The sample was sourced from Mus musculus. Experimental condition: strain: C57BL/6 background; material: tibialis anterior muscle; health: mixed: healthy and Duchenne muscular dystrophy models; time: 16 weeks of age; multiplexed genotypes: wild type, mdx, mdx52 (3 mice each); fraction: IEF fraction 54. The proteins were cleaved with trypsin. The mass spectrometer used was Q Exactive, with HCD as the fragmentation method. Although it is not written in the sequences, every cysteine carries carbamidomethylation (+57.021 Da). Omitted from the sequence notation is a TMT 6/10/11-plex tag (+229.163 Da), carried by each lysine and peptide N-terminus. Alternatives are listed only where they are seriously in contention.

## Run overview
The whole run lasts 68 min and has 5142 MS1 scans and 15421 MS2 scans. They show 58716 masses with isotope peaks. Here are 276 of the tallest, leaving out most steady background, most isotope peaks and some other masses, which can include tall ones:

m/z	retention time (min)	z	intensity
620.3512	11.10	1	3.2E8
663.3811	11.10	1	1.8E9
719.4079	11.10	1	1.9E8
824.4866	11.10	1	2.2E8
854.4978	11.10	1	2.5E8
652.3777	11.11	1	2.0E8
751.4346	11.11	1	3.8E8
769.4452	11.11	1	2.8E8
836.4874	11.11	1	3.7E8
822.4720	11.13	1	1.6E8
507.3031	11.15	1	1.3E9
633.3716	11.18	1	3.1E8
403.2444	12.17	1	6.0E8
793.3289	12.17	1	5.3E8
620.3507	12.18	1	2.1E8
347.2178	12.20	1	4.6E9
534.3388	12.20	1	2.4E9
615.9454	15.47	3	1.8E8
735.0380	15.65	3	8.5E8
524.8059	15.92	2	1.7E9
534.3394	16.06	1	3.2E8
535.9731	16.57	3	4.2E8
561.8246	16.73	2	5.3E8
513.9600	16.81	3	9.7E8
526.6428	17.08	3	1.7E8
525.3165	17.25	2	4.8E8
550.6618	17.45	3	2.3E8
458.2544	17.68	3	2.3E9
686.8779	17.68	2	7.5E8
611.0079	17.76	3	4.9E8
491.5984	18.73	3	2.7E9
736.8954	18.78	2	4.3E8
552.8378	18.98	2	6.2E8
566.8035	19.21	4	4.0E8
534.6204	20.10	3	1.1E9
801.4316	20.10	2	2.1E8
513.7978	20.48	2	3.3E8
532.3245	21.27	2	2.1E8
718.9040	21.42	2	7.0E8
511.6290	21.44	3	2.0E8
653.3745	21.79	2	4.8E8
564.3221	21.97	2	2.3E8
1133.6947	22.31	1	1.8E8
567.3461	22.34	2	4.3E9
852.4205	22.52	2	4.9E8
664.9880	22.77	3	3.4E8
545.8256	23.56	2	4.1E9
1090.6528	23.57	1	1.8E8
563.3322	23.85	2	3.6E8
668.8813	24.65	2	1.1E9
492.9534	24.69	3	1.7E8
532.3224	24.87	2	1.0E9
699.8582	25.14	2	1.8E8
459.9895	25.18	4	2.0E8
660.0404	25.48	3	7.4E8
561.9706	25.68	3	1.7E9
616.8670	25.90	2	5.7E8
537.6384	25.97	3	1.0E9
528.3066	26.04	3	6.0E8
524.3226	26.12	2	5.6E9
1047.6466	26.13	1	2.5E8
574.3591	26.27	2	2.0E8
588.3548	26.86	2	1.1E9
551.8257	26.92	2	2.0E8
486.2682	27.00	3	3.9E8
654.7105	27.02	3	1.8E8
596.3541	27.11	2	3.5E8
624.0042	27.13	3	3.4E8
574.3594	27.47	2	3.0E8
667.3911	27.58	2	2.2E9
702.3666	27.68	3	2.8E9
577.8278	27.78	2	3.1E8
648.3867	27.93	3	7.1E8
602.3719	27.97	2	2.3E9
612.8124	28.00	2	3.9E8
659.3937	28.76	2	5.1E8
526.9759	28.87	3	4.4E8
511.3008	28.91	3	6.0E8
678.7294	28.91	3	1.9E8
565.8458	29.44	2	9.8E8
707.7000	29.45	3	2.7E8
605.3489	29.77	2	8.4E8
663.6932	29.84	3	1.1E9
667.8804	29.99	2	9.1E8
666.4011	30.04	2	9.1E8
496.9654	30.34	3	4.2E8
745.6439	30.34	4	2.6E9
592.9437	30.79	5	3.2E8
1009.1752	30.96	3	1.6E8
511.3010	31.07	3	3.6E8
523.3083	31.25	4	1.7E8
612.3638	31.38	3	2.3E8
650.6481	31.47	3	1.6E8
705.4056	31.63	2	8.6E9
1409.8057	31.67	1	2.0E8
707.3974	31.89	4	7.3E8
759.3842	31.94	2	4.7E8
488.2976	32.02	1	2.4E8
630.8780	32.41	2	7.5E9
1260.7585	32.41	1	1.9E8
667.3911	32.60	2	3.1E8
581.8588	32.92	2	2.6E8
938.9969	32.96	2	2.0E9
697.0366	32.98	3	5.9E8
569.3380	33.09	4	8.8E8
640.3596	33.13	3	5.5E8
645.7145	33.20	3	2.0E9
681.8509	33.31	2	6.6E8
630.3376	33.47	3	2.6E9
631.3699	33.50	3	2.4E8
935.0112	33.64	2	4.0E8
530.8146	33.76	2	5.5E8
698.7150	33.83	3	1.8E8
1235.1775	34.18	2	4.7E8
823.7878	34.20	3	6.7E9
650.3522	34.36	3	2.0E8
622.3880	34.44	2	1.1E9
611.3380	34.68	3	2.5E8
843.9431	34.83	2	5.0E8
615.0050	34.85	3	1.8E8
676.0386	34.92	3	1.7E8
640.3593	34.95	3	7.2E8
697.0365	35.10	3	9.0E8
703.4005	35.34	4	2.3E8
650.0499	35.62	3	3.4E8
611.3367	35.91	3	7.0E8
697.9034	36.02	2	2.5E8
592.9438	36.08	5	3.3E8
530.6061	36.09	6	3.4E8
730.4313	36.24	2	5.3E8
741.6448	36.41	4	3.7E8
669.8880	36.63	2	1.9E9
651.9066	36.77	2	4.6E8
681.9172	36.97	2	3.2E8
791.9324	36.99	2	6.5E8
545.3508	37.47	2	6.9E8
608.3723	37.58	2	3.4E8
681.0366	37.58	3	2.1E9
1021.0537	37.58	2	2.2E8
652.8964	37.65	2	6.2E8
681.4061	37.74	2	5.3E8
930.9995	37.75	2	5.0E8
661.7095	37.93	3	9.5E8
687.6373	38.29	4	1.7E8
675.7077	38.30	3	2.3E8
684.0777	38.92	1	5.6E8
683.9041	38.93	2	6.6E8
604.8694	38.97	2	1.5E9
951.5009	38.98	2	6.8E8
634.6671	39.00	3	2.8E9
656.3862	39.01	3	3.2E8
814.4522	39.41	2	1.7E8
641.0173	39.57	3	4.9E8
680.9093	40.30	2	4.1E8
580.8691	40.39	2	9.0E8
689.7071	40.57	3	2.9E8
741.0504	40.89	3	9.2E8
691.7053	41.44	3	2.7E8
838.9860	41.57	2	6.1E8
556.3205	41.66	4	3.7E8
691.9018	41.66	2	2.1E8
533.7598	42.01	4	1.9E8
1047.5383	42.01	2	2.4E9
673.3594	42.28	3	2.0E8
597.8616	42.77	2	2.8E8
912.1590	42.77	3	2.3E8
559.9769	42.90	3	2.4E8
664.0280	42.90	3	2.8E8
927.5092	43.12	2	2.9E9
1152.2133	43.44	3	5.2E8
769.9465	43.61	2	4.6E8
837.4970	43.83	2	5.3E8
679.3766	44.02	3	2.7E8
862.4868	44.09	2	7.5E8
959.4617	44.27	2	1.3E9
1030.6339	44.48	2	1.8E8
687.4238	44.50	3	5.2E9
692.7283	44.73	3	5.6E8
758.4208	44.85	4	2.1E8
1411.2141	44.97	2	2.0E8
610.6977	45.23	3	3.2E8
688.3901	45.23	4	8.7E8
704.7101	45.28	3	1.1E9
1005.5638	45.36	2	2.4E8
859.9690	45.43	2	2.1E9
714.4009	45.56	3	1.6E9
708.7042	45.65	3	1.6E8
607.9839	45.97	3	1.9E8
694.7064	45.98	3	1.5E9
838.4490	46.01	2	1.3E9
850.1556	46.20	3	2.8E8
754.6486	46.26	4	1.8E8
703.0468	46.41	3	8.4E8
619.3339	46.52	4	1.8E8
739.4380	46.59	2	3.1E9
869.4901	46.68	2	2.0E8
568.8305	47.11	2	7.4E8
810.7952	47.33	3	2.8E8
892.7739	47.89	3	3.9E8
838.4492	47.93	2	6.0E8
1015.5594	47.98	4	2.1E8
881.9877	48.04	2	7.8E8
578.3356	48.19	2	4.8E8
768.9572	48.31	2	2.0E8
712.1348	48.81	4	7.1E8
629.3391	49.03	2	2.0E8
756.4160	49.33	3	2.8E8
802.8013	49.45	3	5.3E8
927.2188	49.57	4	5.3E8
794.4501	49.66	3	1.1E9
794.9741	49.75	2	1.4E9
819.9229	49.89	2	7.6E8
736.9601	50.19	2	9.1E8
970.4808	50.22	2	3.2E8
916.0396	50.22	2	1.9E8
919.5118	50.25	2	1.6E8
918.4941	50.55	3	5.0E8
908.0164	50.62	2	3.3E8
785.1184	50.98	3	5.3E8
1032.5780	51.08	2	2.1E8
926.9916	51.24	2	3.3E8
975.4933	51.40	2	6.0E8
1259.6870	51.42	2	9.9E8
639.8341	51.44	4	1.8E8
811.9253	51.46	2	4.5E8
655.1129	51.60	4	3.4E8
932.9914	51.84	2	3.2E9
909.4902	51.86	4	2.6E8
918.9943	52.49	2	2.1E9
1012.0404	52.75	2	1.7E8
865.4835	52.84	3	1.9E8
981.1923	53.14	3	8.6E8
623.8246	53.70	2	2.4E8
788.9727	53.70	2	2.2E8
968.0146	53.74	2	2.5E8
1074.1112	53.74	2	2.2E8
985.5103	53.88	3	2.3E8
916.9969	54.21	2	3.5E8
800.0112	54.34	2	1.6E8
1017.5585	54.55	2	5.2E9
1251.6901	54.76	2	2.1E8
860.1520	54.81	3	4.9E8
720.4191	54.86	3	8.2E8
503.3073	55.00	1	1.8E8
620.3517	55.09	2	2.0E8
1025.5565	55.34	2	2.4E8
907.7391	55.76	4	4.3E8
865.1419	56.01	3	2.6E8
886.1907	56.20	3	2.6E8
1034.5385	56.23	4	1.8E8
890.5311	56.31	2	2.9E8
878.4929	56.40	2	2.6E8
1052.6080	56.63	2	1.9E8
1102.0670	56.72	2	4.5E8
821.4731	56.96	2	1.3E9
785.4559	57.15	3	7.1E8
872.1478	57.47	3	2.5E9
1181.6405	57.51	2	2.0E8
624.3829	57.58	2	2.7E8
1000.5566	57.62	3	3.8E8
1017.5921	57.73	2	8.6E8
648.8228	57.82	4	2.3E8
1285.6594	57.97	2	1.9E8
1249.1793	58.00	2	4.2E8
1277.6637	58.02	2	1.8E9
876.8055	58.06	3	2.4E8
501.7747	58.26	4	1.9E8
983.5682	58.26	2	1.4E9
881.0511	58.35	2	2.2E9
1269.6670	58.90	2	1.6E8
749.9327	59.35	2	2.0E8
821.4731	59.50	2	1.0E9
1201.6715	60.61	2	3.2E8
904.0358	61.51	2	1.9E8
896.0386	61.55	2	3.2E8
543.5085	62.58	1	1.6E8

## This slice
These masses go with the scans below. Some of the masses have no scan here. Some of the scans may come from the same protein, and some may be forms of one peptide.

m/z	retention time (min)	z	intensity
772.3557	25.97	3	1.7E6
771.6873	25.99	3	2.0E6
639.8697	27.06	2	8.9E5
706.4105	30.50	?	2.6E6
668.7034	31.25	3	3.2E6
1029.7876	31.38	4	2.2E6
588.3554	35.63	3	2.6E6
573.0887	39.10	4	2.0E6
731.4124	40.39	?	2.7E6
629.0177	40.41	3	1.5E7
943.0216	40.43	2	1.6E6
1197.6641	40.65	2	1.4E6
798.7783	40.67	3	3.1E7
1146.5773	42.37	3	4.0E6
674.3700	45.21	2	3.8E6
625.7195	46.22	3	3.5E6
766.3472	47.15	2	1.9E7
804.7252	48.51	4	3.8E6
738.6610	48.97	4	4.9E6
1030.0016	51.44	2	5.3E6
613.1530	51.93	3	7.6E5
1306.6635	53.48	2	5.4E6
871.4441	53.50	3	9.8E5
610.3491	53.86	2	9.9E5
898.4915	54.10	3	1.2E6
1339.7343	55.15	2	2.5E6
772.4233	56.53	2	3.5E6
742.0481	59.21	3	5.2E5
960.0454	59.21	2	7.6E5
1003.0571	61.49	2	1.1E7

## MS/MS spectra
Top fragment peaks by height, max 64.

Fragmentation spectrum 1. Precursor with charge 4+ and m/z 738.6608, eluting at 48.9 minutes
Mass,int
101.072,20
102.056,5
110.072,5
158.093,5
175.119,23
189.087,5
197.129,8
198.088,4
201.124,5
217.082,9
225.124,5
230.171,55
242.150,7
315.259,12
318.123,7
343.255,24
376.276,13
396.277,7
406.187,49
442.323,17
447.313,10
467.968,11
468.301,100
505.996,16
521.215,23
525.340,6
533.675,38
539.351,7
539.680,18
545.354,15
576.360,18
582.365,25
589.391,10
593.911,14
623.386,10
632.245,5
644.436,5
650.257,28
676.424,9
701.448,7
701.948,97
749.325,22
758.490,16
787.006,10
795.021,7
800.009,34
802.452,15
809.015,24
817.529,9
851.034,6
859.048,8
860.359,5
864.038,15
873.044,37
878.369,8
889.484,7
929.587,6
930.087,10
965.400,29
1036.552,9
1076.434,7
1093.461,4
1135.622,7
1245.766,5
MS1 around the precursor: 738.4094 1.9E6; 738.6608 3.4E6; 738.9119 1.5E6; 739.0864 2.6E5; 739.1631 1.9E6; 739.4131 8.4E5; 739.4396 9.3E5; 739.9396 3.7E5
Candidates:
1. KKLETDLTQLQSEVEDACR isolated at M+1, probability 0.99
From: Myosin-3 (Myh3, P13541)
Fragment annotation: 101.072: Imm-Q, 102.056: Imm-E, 158.093: y1-NH3, 175.119: y1, 189.087: TD-CO internal, 217.082: TD internal, 230.171: intact tag, 242.150: QL internal, 318.123: y2-NH3, 396.277: b4 3+, 406.187: y3, 468.301: b6 3+, 505.996: b7 3+, 521.215: y4, 539.680: b8 3+, 582.365: b9 3+, 593.911: b4 2+, 632.245: y5-H2O, 644.436: b5 2+, 650.257: y5, 701.948: b6 2+, 749.325: y6, 758.490: b7 2+, 800.009: b8-H2O 2+, 809.015: b8 2+, 860.359: y7-H2O, 864.038: b9-H2O 2+, 873.044: b9 2+, 878.369: y7, 929.587: b10 2+, 930.087: b10 2+ iso1, 965.400: y8, 1076.434: y9-NH3, 1093.461: y9

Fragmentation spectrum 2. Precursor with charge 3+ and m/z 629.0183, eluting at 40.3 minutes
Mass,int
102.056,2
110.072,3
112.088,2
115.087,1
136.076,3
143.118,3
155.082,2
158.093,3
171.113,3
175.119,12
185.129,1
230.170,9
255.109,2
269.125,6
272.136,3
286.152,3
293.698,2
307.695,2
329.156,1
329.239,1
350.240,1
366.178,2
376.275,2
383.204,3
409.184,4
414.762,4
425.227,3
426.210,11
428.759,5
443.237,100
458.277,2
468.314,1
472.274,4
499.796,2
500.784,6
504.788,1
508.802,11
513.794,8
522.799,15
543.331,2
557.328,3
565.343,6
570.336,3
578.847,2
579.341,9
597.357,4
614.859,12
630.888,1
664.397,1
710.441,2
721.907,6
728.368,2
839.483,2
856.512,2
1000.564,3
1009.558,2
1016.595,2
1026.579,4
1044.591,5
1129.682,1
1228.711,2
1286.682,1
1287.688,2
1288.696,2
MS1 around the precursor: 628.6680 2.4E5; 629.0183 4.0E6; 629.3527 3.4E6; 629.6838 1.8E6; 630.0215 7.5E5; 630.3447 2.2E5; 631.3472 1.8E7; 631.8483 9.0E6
Candidates:
1. VRELESTIAVDPGNR, probability 0.99
From: D-glutamate cyclase, mitochondrial (Dglucy, Q8BH86)
Fragment annotation: 102.056: Imm-E, 112.088: Imm-R-NH3, 143.118: AV-CO internal, 155.082: PG internal, 158.093: y1-NH3, 171.113: AV internal, 175.119: y1, 185.129: IA internal, 230.170: intact tag, 269.125: PGN internal, 272.136: y2-NH3, 286.152: RE internal, 307.695: b3 2+, 329.156: y3-NH3, 329.239: b1, 425.227: y4-H2O, 426.210: y4-NH3, 428.759: b5 2+, 443.237: y4, 468.314: b2-NH3, 472.274: b6 2+, 513.794: b7-H2O 2+, 522.799: b7 2+, 570.336: b8-H2O 2+, 579.341: b8 2+, 597.357: b3-NH3, 614.859: b9 2+, 664.397: b10 2+, 710.441: b4-NH3, 721.907: b11 2+, 728.368: y7, 839.483: b5-NH3, 856.512: b5, 1016.595: a7, 1026.579: b7-H2O, 1044.591: b7, 1228.711: b9

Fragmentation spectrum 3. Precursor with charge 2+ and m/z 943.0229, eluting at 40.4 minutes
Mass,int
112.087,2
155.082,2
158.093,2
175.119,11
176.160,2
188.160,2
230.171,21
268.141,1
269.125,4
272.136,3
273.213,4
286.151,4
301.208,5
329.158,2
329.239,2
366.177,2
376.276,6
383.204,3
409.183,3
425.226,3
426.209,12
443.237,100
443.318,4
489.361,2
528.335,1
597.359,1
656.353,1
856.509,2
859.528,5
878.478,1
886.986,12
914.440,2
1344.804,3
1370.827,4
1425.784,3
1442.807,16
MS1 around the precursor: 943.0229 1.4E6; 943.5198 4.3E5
Same neutral mass as scan 2, in a different charge state and at about the same time. Shared peaks include that scan's b1, b5, y1 and y4.
Candidates:
1. VRELESTIAVDPGNR, probability 0.90
From: D-glutamate cyclase, mitochondrial (Dglucy, Q8BH86)
Fragment annotation: 112.087: Imm-R-NH3, 155.082: PG internal, 158.093: y1-NH3, 175.119: y1, 230.171: intact tag, 268.141: RE-H2O internal, 269.125: PGN internal, 272.136: y2-NH3, 286.151: RE internal, 329.158: y3-NH3, 329.239: b1, 425.226: y4-H2O, 426.209: y4-NH3, 443.237: y4, 597.359: b3-NH3, 856.509: b5, 1425.784: b11-NH3, 1442.807: b11

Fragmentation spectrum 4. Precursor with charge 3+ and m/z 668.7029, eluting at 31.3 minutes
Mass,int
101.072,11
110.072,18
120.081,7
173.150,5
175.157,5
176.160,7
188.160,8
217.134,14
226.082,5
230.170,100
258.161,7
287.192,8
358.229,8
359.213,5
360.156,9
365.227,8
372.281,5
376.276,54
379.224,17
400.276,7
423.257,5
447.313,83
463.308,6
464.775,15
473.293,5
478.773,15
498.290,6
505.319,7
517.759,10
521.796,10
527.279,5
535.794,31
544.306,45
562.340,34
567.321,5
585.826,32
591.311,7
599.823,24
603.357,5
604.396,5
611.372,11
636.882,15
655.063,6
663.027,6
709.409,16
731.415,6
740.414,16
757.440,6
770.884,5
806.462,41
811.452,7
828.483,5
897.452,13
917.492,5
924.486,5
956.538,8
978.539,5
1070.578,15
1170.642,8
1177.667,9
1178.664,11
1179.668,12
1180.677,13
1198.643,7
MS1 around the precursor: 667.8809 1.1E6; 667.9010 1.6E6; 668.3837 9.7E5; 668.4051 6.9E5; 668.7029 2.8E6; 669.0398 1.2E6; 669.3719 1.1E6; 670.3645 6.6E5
Candidates:
1. ERIEAQNQPFDAK, probability 0.99
From: Myosin-3 (Myh3, P13541)
Fragment annotation: 101.072: Imm-Q, 120.081: Imm-F, 230.170: intact tag, 258.161: b2 2+, 359.213: b1, 360.156: PFD internal, 376.276: y1, 379.224: b4 2+, 447.313: y2, 478.773: b6 2+, 498.290: b2-NH3, 527.279: b7-NH3 2+, 535.794: b7 2+, 562.340: y3, 591.311: b8-NH3 2+, 599.823: b8 2+, 611.372: b3-NH3, 663.027: p-NH3 3+, 709.409: y4, 740.414: b4-NH3, 757.440: b4, 770.884: b11-NH3 2+, 806.462: y5, 811.452: b5-NH3, 828.483: b5, 917.492: y6-NH3, 956.538: b6, 1070.578: b7, 1170.642: a8, 1198.643: b8

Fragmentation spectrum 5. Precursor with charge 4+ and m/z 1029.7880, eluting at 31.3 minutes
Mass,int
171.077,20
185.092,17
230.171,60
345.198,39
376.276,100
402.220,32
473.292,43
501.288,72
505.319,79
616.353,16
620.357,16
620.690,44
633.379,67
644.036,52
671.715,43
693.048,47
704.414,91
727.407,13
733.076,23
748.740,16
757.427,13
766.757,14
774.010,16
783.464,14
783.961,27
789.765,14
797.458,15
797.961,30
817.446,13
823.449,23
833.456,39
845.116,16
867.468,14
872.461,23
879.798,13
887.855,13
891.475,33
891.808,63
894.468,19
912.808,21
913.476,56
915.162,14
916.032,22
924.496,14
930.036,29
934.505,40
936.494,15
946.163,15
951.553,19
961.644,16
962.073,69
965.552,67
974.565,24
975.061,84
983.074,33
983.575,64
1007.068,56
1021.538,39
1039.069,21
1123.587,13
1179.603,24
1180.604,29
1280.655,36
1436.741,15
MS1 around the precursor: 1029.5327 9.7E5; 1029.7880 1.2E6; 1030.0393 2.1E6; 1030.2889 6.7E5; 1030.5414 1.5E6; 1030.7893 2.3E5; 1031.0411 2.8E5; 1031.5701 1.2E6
Candidates:
1. DGVPGQERPKAPPAAM[Oxidation]PSTSTEGVTGTSTEAQEK isolated at M+1, probability 0.98
From: Microtubule-associated protein (Map4, A0A0G2JFH2)
Fragment annotation: 185.092: PS internal, 230.171: intact tag, 345.198: b1, 376.276: y1, 402.220: b2, 473.292: a3, 501.288: b3, 505.319: y2, 616.353: y3-NH3, 620.357: b14 3+, 620.690: b14 3+ iso1, 633.379: y3, 644.036: b15 3+, 693.048: b16 3+, 704.414: y4, 797.458: b11 2+, 797.961: b11 2+ iso1, 833.456: y5, 912.808: b23 3+, 930.036: b14 2+, 934.505: y6, 965.552: b15 2+, 1021.538: y7, 1039.069: b16 2+, 1179.603: y9, 1180.604: y9 iso1, 1280.655: y10, 1436.741: y12

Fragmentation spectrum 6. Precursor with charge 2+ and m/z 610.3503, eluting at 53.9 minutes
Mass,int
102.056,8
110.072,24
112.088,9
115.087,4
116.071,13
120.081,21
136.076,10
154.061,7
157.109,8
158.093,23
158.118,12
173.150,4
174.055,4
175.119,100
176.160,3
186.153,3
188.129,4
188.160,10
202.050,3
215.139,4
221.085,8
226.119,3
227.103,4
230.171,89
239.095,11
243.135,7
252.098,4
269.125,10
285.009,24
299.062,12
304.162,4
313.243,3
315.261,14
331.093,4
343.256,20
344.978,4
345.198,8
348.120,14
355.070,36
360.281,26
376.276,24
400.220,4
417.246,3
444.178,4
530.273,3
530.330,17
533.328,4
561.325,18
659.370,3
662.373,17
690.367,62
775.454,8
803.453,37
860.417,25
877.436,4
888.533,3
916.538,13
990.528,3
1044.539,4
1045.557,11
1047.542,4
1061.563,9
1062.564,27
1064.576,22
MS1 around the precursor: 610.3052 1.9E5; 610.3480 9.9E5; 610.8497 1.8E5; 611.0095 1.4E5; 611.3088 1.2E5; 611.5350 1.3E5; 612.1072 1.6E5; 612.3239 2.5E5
Candidates:
1. LW[Dioxidation]ELLER, probability 0.90
From: ATP-binding cassette sub-family B member 10, mitochondrial (Abcb10, Q9JI39)
Fragment annotation: 102.056: Imm-E, 112.088: Imm-R-NH3, 157.109: y1-H2O, 158.093: y1-NH3, 175.119: y1, 215.139: EL-CO internal, 230.171: intact tag, 243.135: EL internal, 304.162: y2, 315.261: a1, 343.256: b1, 348.120: W[Dioxidation]E internal, 400.220: y3-NH3, 417.246: y3, 530.330: y4, 533.328: a2, 561.325: b2, 659.370: y5, 662.373: a3, 690.367: b3, 775.454: a4, 803.453: b4, 860.417: y6-NH3, 877.436: y6, 916.538: b5

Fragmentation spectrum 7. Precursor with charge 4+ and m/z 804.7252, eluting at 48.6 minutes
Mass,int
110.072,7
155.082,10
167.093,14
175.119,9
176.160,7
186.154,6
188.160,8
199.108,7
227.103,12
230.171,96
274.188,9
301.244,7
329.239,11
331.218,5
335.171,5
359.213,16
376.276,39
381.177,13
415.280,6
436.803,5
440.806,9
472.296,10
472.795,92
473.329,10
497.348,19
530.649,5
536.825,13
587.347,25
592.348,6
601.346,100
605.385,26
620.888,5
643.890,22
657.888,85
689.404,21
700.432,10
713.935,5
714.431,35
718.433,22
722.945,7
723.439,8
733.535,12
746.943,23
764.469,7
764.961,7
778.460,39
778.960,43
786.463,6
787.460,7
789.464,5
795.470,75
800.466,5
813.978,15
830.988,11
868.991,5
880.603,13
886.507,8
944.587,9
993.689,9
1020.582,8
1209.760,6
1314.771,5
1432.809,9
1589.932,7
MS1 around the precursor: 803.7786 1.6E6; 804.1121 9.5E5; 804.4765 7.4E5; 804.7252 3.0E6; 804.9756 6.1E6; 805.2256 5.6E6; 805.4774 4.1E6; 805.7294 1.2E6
Candidates:
1. ELKDQELIQAPGPESELFKK, probability 0.99
From: Microtubule-associated protein (Map4, A0A0G2JFH2)
Fragment annotation: 155.082: PG internal, 199.108: PE-CO internal, 227.103: PE internal, 230.171: intact tag, 331.218: a1, 359.213: b1, 376.276: y1, 381.177: PGPE internal, 415.280: b3 2+, 440.806: y3 2+, 472.296: b2, 472.795: b4 2+, 497.348: y4 2+, 530.649: y10 3+, 536.825: b5 2+, 601.346: b6 2+, 605.385: y6 2+, 657.888: b7 2+, 714.431: b8 2+, 718.433: y8 2+, 733.535: y2, 746.943: y9 2+, 778.460: b9 2+, 778.960: b9 2+ iso1, 786.463: y10-H2O 2+, 795.470: y10 2+, 800.466: p-NH3 4+, 813.978: b10 2+, 830.988: y11 2+, 880.603: y3, 886.507: y12-NH3 2+, 944.587: b4, 993.689: y4, 1209.760: y6, 1314.771: b7, 1589.932: y10

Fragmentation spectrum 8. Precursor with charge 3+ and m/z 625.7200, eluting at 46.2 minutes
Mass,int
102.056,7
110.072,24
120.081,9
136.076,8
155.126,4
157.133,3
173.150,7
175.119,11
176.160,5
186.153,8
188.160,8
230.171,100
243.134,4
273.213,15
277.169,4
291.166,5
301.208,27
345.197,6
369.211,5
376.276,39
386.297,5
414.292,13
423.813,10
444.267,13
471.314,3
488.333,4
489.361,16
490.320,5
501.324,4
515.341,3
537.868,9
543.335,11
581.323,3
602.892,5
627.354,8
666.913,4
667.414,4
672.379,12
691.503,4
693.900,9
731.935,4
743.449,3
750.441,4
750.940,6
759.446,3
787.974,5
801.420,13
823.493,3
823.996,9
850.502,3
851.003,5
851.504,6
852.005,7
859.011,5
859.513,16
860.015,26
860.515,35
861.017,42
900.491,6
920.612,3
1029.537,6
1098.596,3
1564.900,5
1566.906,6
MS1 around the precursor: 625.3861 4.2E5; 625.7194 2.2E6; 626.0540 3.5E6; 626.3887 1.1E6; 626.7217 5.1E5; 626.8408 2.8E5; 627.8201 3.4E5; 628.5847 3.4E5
Candidates:
1. ALEEEVEKLK, probability 0.99
From: Optineurin (Optn, Q8K3K8)
Fragment annotation: 102.056: Imm-E, 230.171: intact tag, 273.213: a1, 301.208: b1, 376.276: y1, 386.297: a2, 414.292: b2, 423.813: y3 2+, 488.333: y4 2+, 489.361: y2, 515.341: a3, 537.868: y5 2+, 543.335: b3, 666.913: y7 2+, 667.414: y7 2+ iso1, 672.379: b4, 693.900: b8 2+, 750.441: b9 2+, 750.940: b9 2+ iso1, 787.974: y9 2+, 801.420: b5, 900.491: b6, 1029.537: b7

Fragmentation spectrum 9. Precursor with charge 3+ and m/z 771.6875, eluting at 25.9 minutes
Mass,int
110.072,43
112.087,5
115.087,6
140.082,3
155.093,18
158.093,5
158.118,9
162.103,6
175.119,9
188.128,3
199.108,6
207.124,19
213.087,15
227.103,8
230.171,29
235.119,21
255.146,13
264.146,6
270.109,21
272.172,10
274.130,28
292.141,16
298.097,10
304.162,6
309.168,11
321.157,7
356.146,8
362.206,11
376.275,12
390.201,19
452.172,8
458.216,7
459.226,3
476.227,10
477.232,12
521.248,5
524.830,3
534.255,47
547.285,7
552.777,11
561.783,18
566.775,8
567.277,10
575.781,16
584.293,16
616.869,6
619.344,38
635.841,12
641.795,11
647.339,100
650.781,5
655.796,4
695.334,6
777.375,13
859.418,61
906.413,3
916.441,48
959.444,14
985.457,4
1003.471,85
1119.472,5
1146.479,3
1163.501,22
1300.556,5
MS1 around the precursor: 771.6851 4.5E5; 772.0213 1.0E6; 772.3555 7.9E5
Candidates:
1. CSGLPDGPHCPEETSSTPR, probability 0.99
From: Microtubule-associated serine/threonine-protein kinase 2 (Mast2, Q60592)
Fragment annotation: 110.072: Imm-H, 112.087: Imm-R-NH3, 158.093: y1-NH3, 175.119: y1, 199.108: TP internal, 207.124: PH-CO internal, 213.087: PD internal, 227.103: PE internal, 230.171: intact tag, 235.119: PH internal, 255.146: y2-NH3, 270.109: PDG internal, 272.172: y2, 292.141: GPH internal, 298.097: HC internal, 356.146: PEE internal, 362.206: a1, 390.201: b1, 452.172: GPHC internal, 459.226: b2-H2O, 477.232: b2, 534.255: b3, 547.285: y5, 566.775: b9-H2O 2+, 567.277: b9-H2O 2+ iso1, 575.781: b9 2+, 619.344: a4, 647.339: b4, 650.781: y11 2+, 655.796: b10 2+, 777.375: y7, 859.418: b6, 906.413: y8, 916.441: b7, 985.457: y9-H2O, 1003.471: y9, 1146.479: y10-NH3, 1163.501: y10, 1300.556: y11

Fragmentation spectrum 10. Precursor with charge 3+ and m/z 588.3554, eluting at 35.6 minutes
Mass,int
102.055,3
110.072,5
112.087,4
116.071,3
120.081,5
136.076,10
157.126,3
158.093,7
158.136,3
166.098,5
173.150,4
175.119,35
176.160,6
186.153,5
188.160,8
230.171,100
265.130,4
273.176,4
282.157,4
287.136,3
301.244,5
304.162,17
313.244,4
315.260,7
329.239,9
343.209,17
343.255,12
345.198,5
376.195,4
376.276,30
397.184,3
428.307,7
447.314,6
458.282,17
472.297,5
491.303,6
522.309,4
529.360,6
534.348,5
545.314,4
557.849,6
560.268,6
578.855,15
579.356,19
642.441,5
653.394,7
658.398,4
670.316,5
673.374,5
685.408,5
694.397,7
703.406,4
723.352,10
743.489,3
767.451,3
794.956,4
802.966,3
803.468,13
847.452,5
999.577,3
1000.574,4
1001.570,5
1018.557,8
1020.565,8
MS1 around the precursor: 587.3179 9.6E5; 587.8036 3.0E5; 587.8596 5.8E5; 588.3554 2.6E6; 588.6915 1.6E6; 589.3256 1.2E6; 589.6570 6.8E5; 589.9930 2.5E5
Candidates:
1. LDSIKQEDK, probability 0.99
From: Papilin (Papln, Q9EPX2)
Fragment annotation: 102.055: Imm-E, 230.171: intact tag, 315.260: a1, 343.255: b1, 376.276: y1, 458.282: b2, 491.303: y2, 545.314: b3, 653.394: y7 2+, 658.398: b4, 694.397: b8 2+

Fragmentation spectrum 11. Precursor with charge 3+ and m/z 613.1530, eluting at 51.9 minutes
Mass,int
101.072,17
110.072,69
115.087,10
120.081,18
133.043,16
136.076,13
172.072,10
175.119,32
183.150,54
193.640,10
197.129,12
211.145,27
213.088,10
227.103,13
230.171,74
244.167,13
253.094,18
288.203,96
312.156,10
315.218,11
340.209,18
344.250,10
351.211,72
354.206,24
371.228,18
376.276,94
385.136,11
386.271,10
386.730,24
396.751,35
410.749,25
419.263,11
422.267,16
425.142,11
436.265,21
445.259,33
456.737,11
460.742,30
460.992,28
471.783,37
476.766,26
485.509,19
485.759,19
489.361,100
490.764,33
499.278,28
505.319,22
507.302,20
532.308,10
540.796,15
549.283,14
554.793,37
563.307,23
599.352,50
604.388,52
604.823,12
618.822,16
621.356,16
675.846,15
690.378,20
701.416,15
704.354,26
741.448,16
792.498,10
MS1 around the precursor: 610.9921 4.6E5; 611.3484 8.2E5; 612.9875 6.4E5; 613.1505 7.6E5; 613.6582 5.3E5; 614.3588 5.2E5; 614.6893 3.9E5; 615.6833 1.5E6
Candidates: no confident match

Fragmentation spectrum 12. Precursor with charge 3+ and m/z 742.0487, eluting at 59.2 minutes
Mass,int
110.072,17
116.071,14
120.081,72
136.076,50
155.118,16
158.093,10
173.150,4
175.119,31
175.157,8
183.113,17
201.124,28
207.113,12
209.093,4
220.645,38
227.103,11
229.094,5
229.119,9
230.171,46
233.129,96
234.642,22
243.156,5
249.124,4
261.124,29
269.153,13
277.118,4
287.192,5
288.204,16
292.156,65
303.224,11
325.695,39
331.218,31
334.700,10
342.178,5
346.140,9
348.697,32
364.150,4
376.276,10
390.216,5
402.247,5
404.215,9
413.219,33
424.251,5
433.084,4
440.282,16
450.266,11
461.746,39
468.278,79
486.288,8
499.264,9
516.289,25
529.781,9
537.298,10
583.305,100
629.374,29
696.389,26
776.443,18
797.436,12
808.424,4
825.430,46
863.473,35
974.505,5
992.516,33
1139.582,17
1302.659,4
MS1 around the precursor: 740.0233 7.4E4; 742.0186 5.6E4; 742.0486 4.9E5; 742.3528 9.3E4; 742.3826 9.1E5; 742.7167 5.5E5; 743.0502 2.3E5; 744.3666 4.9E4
Candidates:
1. THN[Deamidated]LEPYFESFINNLR, probability 0.99
From: Keratin, type II cytoskeletal 1 (KRT1, P04264, Homo sapiens) (or a close relative), a common contaminant
Fragment annotation: 110.072: Imm-H, 120.081: Imm-F, 136.076: Imm-Y, 158.093: y1-NH3, 175.119: y1, 201.124: N[Deamidated]L-CO internal, 209.093: EP-H2O internal, 227.103: EP internal, 229.094: NN internal, 229.119: N[Deamidated]L internal, 230.171: intact tag, 233.129: PY-CO internal, 234.642: b2 2+, 249.124: FE-CO internal, 261.124: PY internal, 277.118: FE internal, 288.204: y2, 292.156: b3 2+, 303.224: a1, 331.218: b1, 342.178: INN internal, 346.140: FES-H2O internal, 348.697: b4 2+, 364.150: FES internal, 402.247: y3, 404.215: b5-H2O 2+, 413.219: b5 2+, 440.282: a2, 450.266: b2-H2O, 461.746: b6 2+, 468.278: b2, 499.264: y4-NH3, 516.289: y4, 583.305: b3, 629.374: y5, 696.389: b4, 776.443: y6, 797.436: a5, 825.430: b5, 863.473: y7, 974.505: y8-H2O, 992.516: y8, 1139.582: y9, 1302.659: y10

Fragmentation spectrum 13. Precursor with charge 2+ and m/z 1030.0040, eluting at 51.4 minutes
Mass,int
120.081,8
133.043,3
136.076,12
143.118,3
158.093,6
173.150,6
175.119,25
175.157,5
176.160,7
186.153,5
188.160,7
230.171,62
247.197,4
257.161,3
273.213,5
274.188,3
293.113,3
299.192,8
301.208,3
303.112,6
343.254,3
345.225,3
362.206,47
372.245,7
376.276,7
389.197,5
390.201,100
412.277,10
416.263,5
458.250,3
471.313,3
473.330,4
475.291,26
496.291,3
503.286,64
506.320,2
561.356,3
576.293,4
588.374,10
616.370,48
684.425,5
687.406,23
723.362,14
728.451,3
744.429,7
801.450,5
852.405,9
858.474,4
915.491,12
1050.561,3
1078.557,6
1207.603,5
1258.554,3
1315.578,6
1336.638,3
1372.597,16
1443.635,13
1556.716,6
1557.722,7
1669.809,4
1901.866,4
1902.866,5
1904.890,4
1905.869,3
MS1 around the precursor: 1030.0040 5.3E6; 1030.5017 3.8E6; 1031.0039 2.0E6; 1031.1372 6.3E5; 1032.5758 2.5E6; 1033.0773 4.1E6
Candidates:
1. CLLAGGGGYEEFCAAVR, probability 0.99
From: E3 ubiquitin-protein ligase UBR3 (Ubr3, Q5U430)
Fragment annotation: 120.081: Imm-F, 133.043: Imm-C(cam), 136.076: Imm-Y, 158.093: y1-NH3, 175.119: y1, 230.171: intact tag, 257.161: y2-NH3, 274.188: y2, 293.113: YE internal, 303.112: CAA internal, 345.225: y3, 362.206: a1, 390.201: b1, 416.263: y4, 475.291: a2, 503.286: b2, 576.293: y5, 588.374: a3, 616.370: b3, 687.406: b4, 723.362: y6, 744.429: b5, 801.450: b6, 852.405: y7, 858.474: b7, 915.491: b8, 1050.561: a9, 1078.557: b9, 1207.603: b10, 1258.554: y11, 1315.578: y12, 1336.638: b11, 1372.597: y13, 1443.635: y14, 1556.716: y15, 1557.722: y15 iso1, 1669.809: y16

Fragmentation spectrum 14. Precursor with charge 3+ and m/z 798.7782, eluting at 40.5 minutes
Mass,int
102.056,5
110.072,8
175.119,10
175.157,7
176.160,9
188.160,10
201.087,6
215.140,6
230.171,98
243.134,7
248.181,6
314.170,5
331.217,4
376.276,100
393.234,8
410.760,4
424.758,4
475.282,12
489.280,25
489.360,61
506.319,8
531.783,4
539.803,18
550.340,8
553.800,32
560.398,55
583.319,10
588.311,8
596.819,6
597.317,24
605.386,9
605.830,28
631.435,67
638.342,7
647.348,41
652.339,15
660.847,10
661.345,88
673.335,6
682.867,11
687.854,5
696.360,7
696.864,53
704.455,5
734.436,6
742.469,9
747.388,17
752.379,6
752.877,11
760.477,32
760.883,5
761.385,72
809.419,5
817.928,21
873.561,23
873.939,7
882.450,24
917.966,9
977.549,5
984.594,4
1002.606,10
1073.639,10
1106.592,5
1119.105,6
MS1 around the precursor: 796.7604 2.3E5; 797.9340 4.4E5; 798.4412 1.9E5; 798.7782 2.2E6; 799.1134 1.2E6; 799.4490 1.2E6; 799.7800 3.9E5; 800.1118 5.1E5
Candidates:
1. TKCEESQAELEAALK, probability 0.99
From: Myosin-3 (Myh3, P13541)
Fragment annotation: 102.056: Imm-E, 201.087: AE internal, 215.140: EL-CO internal, 230.171: intact tag, 243.134: EL internal, 314.170: AEL internal, 331.217: b1, 376.276: y1, 424.758: b3 2+, 489.280: b4 2+, 489.360: y2, 553.800: b5 2+, 560.398: y3, 588.311: b6-H2O 2+, 597.317: b6 2+, 631.435: y4, 652.339: b7-H2O 2+, 661.345: b7 2+, 687.854: b8-H2O 2+, 696.864: b8 2+, 742.469: y5-H2O, 752.379: b9-H2O 2+, 752.877: b9-NH3 2+, 760.477: y5, 761.385: b9 2+, 809.419: b10-NH3 2+, 817.928: b10 2+, 873.561: y6, 873.939: b11-NH3 2+, 882.450: b11 2+, 917.966: b12 2+, 977.549: b4, 984.594: y7-H2O, 1002.606: y7, 1073.639: y8, 1106.592: b5

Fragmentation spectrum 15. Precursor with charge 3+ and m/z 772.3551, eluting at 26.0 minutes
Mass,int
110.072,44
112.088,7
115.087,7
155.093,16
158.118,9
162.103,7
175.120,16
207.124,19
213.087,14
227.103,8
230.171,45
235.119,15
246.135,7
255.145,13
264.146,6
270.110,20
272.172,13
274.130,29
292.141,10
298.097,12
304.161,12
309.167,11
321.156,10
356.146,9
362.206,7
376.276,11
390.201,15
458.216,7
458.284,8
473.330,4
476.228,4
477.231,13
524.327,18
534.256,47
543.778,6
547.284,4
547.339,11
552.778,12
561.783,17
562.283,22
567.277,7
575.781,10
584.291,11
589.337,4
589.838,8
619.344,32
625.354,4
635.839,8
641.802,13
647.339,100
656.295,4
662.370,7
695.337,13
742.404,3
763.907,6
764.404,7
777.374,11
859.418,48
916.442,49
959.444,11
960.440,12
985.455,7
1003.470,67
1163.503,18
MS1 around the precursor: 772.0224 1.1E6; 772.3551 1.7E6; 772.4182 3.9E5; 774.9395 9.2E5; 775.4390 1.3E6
Candidates:
1. CSGLPDGPHCPEETSSTPR isolated at M+2, probability 0.99
From: Microtubule-associated serine/threonine-protein kinase 2 (Mast2, Q60592)
Fragment annotation: 110.072: Imm-H, 112.088: Imm-R-NH3, 175.120: y1, 207.124: PH-CO internal, 213.087: PD internal, 227.103: PE internal, 230.171: intact tag, 235.119: PH internal, 255.145: y2-NH3, 270.110: PDG internal, 272.172: y2, 292.141: GPH internal, 298.097: HC internal, 356.146: PEE internal, 362.206: a1, 390.201: b1, 477.231: b2, 534.256: b3, 547.284: y5, 575.781: b9 2+, 619.344: a4, 647.339: b4, 777.374: y7, 859.418: b6, 916.442: b7, 985.455: y9-H2O, 1003.470: y9, 1163.503: y10

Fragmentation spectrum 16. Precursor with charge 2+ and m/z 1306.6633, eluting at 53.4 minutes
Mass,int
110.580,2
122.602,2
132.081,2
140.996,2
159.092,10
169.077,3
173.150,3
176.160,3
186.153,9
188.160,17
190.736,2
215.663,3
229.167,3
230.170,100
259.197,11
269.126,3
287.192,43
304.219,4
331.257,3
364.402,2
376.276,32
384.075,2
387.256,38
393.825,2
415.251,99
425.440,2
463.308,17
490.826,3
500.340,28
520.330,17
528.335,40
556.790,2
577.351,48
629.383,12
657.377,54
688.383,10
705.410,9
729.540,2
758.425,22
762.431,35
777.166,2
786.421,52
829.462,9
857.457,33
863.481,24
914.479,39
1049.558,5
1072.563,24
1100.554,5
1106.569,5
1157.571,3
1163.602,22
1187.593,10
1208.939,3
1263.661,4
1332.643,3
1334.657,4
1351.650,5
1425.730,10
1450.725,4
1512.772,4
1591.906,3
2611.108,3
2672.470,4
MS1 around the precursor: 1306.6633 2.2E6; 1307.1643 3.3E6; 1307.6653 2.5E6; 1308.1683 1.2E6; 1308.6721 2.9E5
Candidates:
1. GQIEEAGWSYVGGWTGQGGSK, probability 0.99
From: ATP-dependent 6-phosphofructokinase, muscle type (Pfkm, P47857)
Fragment annotation: 159.092: Imm-W, 230.170: intact tag, 259.197: a1, 287.192: b1, 376.276: y1, 387.256: a2, 415.251: b2, 463.308: y2, 500.340: a3, 520.330: y3, 528.335: b3, 577.351: y4, 629.383: a4, 657.377: b4, 688.383: y5-NH3, 705.410: y5, 758.425: a5, 762.431: y6, 786.421: b5, 829.462: a6, 857.457: b6, 863.481: y7, 914.479: b7, 1049.558: y8, 1072.563: a8, 1100.554: b8, 1163.602: y10, 1187.593: b9, 1332.643: b10-H2O, 1425.730: y12, 1512.772: y13

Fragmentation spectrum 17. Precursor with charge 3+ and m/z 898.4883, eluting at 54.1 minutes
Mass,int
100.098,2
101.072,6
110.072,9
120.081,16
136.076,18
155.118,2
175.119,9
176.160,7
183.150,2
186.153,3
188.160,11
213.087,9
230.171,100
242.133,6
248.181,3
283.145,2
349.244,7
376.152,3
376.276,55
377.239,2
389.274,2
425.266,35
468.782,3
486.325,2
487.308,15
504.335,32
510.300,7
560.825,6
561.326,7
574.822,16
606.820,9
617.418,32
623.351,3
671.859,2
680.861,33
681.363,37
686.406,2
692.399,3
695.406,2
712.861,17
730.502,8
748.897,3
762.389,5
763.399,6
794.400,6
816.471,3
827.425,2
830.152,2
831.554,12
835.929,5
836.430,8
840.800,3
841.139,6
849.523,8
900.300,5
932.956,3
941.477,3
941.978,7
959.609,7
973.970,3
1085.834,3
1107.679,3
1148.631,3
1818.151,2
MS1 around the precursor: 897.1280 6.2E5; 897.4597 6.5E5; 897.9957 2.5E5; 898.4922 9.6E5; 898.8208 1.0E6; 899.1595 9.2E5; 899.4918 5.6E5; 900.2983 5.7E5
Candidates:
1. FKDSM[Oxidation]EPDYFQTLLQK, probability 0.99
From: TBC1 domain family member 2B (Tbc1d2b, Q3U0J8)
Fragment annotation: 101.072: Imm-Q, 120.081: Imm-F, 136.076: Imm-Y, 213.087: PD internal, 230.171: intact tag, 349.244: a1, 376.152: PDY internal, 376.276: y1, 377.239: b1, 425.266: b3 2+, 468.782: b4 2+, 486.325: y2-H2O, 487.308: y2-NH3, 504.335: y2, 606.820: b6 2+, 617.418: y3, 712.861: b8 2+, 730.502: y4, 794.400: b9 2+, 831.554: y5, 849.523: b3, 959.609: y6, 973.970: b12-NH3 2+, 1148.631: b6-CH4SO

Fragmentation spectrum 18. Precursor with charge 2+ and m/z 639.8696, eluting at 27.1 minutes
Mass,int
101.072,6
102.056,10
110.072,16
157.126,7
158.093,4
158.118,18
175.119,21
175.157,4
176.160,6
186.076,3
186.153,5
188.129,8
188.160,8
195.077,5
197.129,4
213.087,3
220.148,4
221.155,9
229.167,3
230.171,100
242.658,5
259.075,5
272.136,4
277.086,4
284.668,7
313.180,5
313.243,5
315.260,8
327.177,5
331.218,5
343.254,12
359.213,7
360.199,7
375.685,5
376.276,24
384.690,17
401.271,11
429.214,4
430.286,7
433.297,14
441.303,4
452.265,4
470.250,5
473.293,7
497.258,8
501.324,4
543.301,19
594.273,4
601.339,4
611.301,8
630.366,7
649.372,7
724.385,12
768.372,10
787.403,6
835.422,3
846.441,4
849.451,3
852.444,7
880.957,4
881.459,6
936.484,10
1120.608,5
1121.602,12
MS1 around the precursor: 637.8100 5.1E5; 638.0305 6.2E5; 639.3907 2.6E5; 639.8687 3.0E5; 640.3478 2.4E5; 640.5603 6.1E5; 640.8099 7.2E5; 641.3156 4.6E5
Candidates:
1. LSAESEGK, probability 0.99
From: ABC-type organic anion transporter ABCA8A (Abca8a, Q8K442)
Fragment annotation: 102.056: Imm-E, 230.171: intact tag, 315.260: a1, 343.254: b1, 376.276: y1, 430.286: b2, 433.297: y2, 501.324: b3, 630.366: b4, 649.372: y4, 846.441: b6, 849.451: y6, 936.484: y7

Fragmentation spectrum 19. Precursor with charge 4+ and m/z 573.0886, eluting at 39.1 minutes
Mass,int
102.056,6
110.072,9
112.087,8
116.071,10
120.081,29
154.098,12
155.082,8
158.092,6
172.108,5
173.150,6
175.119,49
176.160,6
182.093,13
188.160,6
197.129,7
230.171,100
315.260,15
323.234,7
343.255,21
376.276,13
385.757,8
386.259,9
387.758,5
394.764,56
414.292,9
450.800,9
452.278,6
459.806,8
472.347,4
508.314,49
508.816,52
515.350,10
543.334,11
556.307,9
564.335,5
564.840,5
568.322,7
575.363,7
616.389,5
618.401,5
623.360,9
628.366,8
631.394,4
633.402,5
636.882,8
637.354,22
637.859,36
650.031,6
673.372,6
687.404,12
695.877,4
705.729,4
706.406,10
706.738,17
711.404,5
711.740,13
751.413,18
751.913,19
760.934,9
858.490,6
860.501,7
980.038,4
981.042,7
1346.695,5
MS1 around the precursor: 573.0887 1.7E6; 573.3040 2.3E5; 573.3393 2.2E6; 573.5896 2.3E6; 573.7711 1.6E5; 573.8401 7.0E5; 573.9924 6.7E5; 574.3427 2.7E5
Candidates:
1. IAEKDEEIEQ[Deamidated]LKR, probability 0.98
From: Myosin-3 (Myh3, P13541)
Fragment annotation: 102.056: Imm-E, 112.087: Imm-R-NH3, 158.092: y1-NH3, 175.119: y1, 230.171: intact tag, 315.260: a1, 323.234: y3 2+, 343.255: b1, 387.758: y4 2+, 414.292: b2, 450.800: b4 2+, 452.278: y5 2+, 508.314: b5 2+, 508.816: y6 2+, 515.350: y2-NH3, 543.334: b3, 564.335: y7-H2O 2+, 564.840: y7-H2O 2+ iso1, 637.354: b7 2+, 637.859: y8 2+, 673.372: AEKD internal

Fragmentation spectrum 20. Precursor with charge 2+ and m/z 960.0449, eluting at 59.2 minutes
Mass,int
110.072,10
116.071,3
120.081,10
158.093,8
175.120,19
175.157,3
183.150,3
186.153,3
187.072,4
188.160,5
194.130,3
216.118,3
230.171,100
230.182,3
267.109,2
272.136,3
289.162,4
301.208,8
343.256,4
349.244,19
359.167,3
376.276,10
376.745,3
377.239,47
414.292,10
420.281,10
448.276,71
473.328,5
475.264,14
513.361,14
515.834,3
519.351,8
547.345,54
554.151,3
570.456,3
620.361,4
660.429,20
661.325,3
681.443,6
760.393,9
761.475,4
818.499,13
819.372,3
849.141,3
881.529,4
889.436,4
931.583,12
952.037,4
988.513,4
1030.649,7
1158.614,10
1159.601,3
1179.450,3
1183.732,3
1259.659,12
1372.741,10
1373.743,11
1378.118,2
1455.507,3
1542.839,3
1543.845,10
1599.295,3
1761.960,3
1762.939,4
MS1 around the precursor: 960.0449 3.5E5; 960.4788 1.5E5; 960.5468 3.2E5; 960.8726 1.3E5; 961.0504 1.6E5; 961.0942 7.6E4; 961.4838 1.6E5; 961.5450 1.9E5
Candidates:
1. FAVLTGLVEVGEVSNR, probability 0.99
From: Lipopolysaccharide-responsive and beige-like anchor protein (Lrba, Q9ESE1)
Fragment annotation: 120.081: Imm-F, 158.093: y1-NH3, 175.120: y1, 187.072: GE internal, 230.171: intact tag, 272.136: y2-NH3, 289.162: y2, 349.244: a1, 359.167: y3-NH3, 377.239: b1, 420.281: a2, 448.276: b2, 475.264: y4, 519.351: a3, 547.345: b3, 660.429: b4, 661.325: y6, 760.393: y7, 761.475: b5, 818.499: b6, 889.436: y8, 931.583: b7, 988.513: y9, 1030.649: b8, 1158.614: y11, 1259.659: y12, 1372.741: y13, 1373.743: y13 iso1, 1542.839: y15

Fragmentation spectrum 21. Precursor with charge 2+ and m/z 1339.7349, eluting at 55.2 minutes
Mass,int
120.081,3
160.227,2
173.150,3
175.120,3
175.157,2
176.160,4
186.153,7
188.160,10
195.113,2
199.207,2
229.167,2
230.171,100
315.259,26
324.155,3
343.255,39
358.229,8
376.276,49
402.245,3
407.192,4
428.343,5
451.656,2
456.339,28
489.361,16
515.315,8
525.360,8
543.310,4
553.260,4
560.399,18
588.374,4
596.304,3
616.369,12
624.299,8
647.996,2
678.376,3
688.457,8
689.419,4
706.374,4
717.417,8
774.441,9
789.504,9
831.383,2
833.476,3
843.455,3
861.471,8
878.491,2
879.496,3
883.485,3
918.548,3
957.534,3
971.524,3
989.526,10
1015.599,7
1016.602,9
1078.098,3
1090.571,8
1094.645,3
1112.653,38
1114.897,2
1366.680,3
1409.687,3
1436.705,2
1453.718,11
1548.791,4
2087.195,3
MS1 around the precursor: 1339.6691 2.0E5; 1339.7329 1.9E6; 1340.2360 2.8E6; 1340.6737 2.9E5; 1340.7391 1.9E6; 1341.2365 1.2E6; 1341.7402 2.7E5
Candidates:
1. LLCTGSQTFESLPPETQALK, probability 0.99
From: Elongation factor-like GTPase 1 (Efl1, Q8C0D5)
Fragment annotation: 120.081: Imm-F, 195.113: PP internal, 230.171: intact tag, 315.259: a1, 324.155: PPE internal, 343.255: b1, 376.276: y1, 428.343: a2, 456.339: b2, 489.361: y2, 553.260: PPETQ internal, 560.399: y3, 588.374: a3, 616.369: b3, 624.299: PPETQA internal, 688.457: y4, 689.419: a4, 717.417: b4, 774.441: b5, 789.504: y5, 833.476: a6, 843.455: b6-H2O, 861.471: b6, 918.548: y6, 971.524: b7-H2O, 989.526: b7, 1015.599: y7, 1016.602: y7 iso1, 1090.571: b8, 1094.645: y8-H2O, 1112.653: y8, 1366.680: b10, 1436.705: b11-NH3, 1453.718: b11, 1548.791: b12-H2O

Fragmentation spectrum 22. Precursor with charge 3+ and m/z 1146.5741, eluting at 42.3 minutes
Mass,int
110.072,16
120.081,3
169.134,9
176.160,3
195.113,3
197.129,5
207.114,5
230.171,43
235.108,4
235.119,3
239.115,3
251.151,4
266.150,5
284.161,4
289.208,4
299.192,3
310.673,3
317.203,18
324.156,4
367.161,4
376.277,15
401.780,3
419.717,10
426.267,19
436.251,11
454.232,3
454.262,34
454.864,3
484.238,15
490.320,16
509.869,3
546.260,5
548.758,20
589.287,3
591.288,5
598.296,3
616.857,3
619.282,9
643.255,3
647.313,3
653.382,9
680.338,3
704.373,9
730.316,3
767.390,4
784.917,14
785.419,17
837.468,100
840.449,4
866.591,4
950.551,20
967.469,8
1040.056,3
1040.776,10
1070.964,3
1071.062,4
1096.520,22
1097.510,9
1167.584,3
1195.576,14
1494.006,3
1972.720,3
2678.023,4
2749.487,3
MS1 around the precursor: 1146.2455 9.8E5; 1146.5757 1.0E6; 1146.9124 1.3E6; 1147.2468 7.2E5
Candidates:
1. SHPSEAEEVPVSFDQPPEGTHLPSYNK isolated at M+1, probability 0.85
2. SHPSEAEEVPVSFDQ[Deamidated]PPEGTHLPSYNK, probability 0.10
Either deamidation, or the instrument picked a heavier isotope.
From: CapZ-interacting protein (Rcsd1, Q3UZA1)
Fragment annotation (first sequence): 110.072: Imm-H, 120.081: Imm-F, 169.134: VP-CO internal, 195.113: PP internal, 197.129: VP internal, 207.114: SF-CO internal, 230.171: intact tag, 235.108: SF internal, 235.119: HP internal, 239.115: TH internal, 251.151: HL internal, 266.150: PVS-H2O internal, 284.161: PVS internal, 289.208: a1, 310.673: b4-H2O 2+, 317.203: b1, 324.156: PPE internal, 376.277: y1, 419.717: b6 2+, 426.267: a2, 436.251: b2-H2O, 454.262: b2, 484.238: b7 2+, 490.320: y2, 546.260: PVSFD internal, 548.758: b8 2+, 589.287: b9-H2O 2+, 598.296: b9 2+, 619.282: PPEGTH internal, 643.255: PSEAEE internal, 653.382: y3, 767.390: b5, 784.917: y12 2+, 785.419: y12 2+ iso1, 837.468: y5, 950.551: y6, 967.469: b7, 1096.520: b8, 1167.584: a9, 1195.576: b9

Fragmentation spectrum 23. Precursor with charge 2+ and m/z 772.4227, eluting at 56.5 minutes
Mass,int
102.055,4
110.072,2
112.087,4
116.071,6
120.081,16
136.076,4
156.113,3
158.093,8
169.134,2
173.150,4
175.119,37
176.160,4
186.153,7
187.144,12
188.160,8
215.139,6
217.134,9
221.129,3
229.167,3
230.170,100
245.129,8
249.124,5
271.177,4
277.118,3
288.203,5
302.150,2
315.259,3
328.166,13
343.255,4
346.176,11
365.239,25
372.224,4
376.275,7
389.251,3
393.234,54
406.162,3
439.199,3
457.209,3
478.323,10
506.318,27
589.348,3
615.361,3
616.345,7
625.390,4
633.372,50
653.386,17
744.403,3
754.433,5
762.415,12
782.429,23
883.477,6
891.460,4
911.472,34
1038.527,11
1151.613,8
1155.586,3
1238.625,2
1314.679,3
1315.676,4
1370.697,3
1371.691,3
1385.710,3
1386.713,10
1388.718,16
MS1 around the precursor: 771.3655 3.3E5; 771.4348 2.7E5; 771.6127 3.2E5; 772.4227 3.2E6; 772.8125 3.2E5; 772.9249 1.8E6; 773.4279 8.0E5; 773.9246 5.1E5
Candidates:
1. YIFEEPFTIR, probability 0.99
From: ATP-dependent 6-phosphofructokinase, muscle type (Pfkm, P47857)
Fragment annotation: 102.055: Imm-E, 112.087: Imm-R-NH3, 120.081: Imm-F, 136.076: Imm-Y, 158.093: y1-NH3, 175.119: y1, 187.144: TI-CO internal, 215.139: TI internal, 217.134: PF-CO internal, 221.129: FT-CO internal, 230.170: intact tag, 245.129: PF internal, 249.124: FT internal, 271.177: y2-NH3, 277.118: FE internal, 288.203: y2, 328.166: PFT-H2O internal, 346.176: PFT internal, 365.239: a1, 372.224: y3-NH3, 389.251: y3, 393.234: b1, 406.162: FEE internal, 478.323: a2, 506.318: b2, 615.361: y5-H2O, 616.345: y5-NH3, 625.390: a3, 633.372: y5, 653.386: b3, 744.403: y6-H2O, 754.433: a4, 762.415: y6, 782.429: b4, 883.477: a5, 891.460: y7, 911.472: b5, 1038.527: y8, 1151.613: y9, 1155.586: b7, 1238.625: b8-H2O

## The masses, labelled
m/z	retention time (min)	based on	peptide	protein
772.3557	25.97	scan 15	CSGLPDGPHCPEETSSTPR isolated at M+2	Mast2
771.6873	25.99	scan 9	CSGLPDGPHCPEETSSTPR	Mast2
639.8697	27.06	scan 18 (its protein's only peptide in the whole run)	LSAESEGK	Abca8a (rests on one peptide)
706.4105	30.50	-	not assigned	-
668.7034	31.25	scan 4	ERIEAQNQPFDAK	Myh3
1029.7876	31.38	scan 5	DGVPGQERPKAPPAAM[Oxidation]PSTSTEGVTGTSTEAQEK isolated at M+1	Map4
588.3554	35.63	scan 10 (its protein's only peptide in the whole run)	LDSIKQEDK	Papln (rests on one peptide)
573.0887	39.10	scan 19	IAEKDEEIEQ[Deamidated]LKR	Myh3
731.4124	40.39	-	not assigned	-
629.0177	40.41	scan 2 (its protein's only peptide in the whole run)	VRELESTIAVDPGNR	Dglucy (rests on one peptide)
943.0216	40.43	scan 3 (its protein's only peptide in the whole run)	VRELESTIAVDPGNR	Dglucy (rests on one peptide)
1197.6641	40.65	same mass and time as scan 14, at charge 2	TKCEESQAELEAALK	Myh3
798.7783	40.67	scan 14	TKCEESQAELEAALK	Myh3
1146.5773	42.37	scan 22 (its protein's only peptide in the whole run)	SHPSEAEEVPVSFDQPPEGTHLPSYNK isolated at M+1	Rcsd1 (rests on one peptide)
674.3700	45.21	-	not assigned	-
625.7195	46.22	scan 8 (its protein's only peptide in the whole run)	ALEEEVEKLK	Optn (rests on one peptide)
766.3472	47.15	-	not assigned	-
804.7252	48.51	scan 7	ELKDQELIQAPGPESELFKK	Map4
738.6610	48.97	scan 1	KKLETDLTQLQSEVEDACR isolated at M+1	Myh3
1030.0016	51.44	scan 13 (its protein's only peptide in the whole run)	CLLAGGGGYEEFCAAVR	Ubr3 (rests on one peptide)
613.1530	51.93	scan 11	not assigned	-
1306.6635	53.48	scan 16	GQIEEAGWSYVGGWTGQGGSK	Pfkm
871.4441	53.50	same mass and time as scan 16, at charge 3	GQIEEAGWSYVGGWTGQGGSK	Pfkm
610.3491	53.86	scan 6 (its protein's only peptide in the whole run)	LW[Dioxidation]ELLER	Abcb10 (rests on one peptide)
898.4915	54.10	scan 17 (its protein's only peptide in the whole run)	FKDSM[Oxidation]EPDYFQTLLQK	Tbc1d2b (rests on one peptide)
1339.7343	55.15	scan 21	LLCTGSQTFESLPPETQALK	Efl1
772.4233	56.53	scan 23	YIFEEPFTIR	Pfkm
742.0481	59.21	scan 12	THN[Deamidated]LEPYFESFINNLR	KRT1 of Homo sapiens (or a close relative), a contaminant
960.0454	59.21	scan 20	FAVLTGLVEVGEVSNR	Lrba
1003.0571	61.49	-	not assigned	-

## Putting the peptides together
- Scans 1, 4, 14 and 19: 4 peptides of Myosin-3 (Myh3, P13541). These scans cover residues 23-35, 1459-1473, 1577-1589 and 1729-1747 of its 1940 residues.
- Scans 5 and 7: 2 peptides of Microtubule-associated protein (Map4, A0A0G2JFH2). These scans cover residues 367-386 and 801-834 of its 1441 residues.
- Scans 16 and 23: 2 peptides of ATP-dependent 6-phosphofructokinase, muscle type (Pfkm, P47857). These scans cover residues 446-466 and 594-603 of its 780 residues.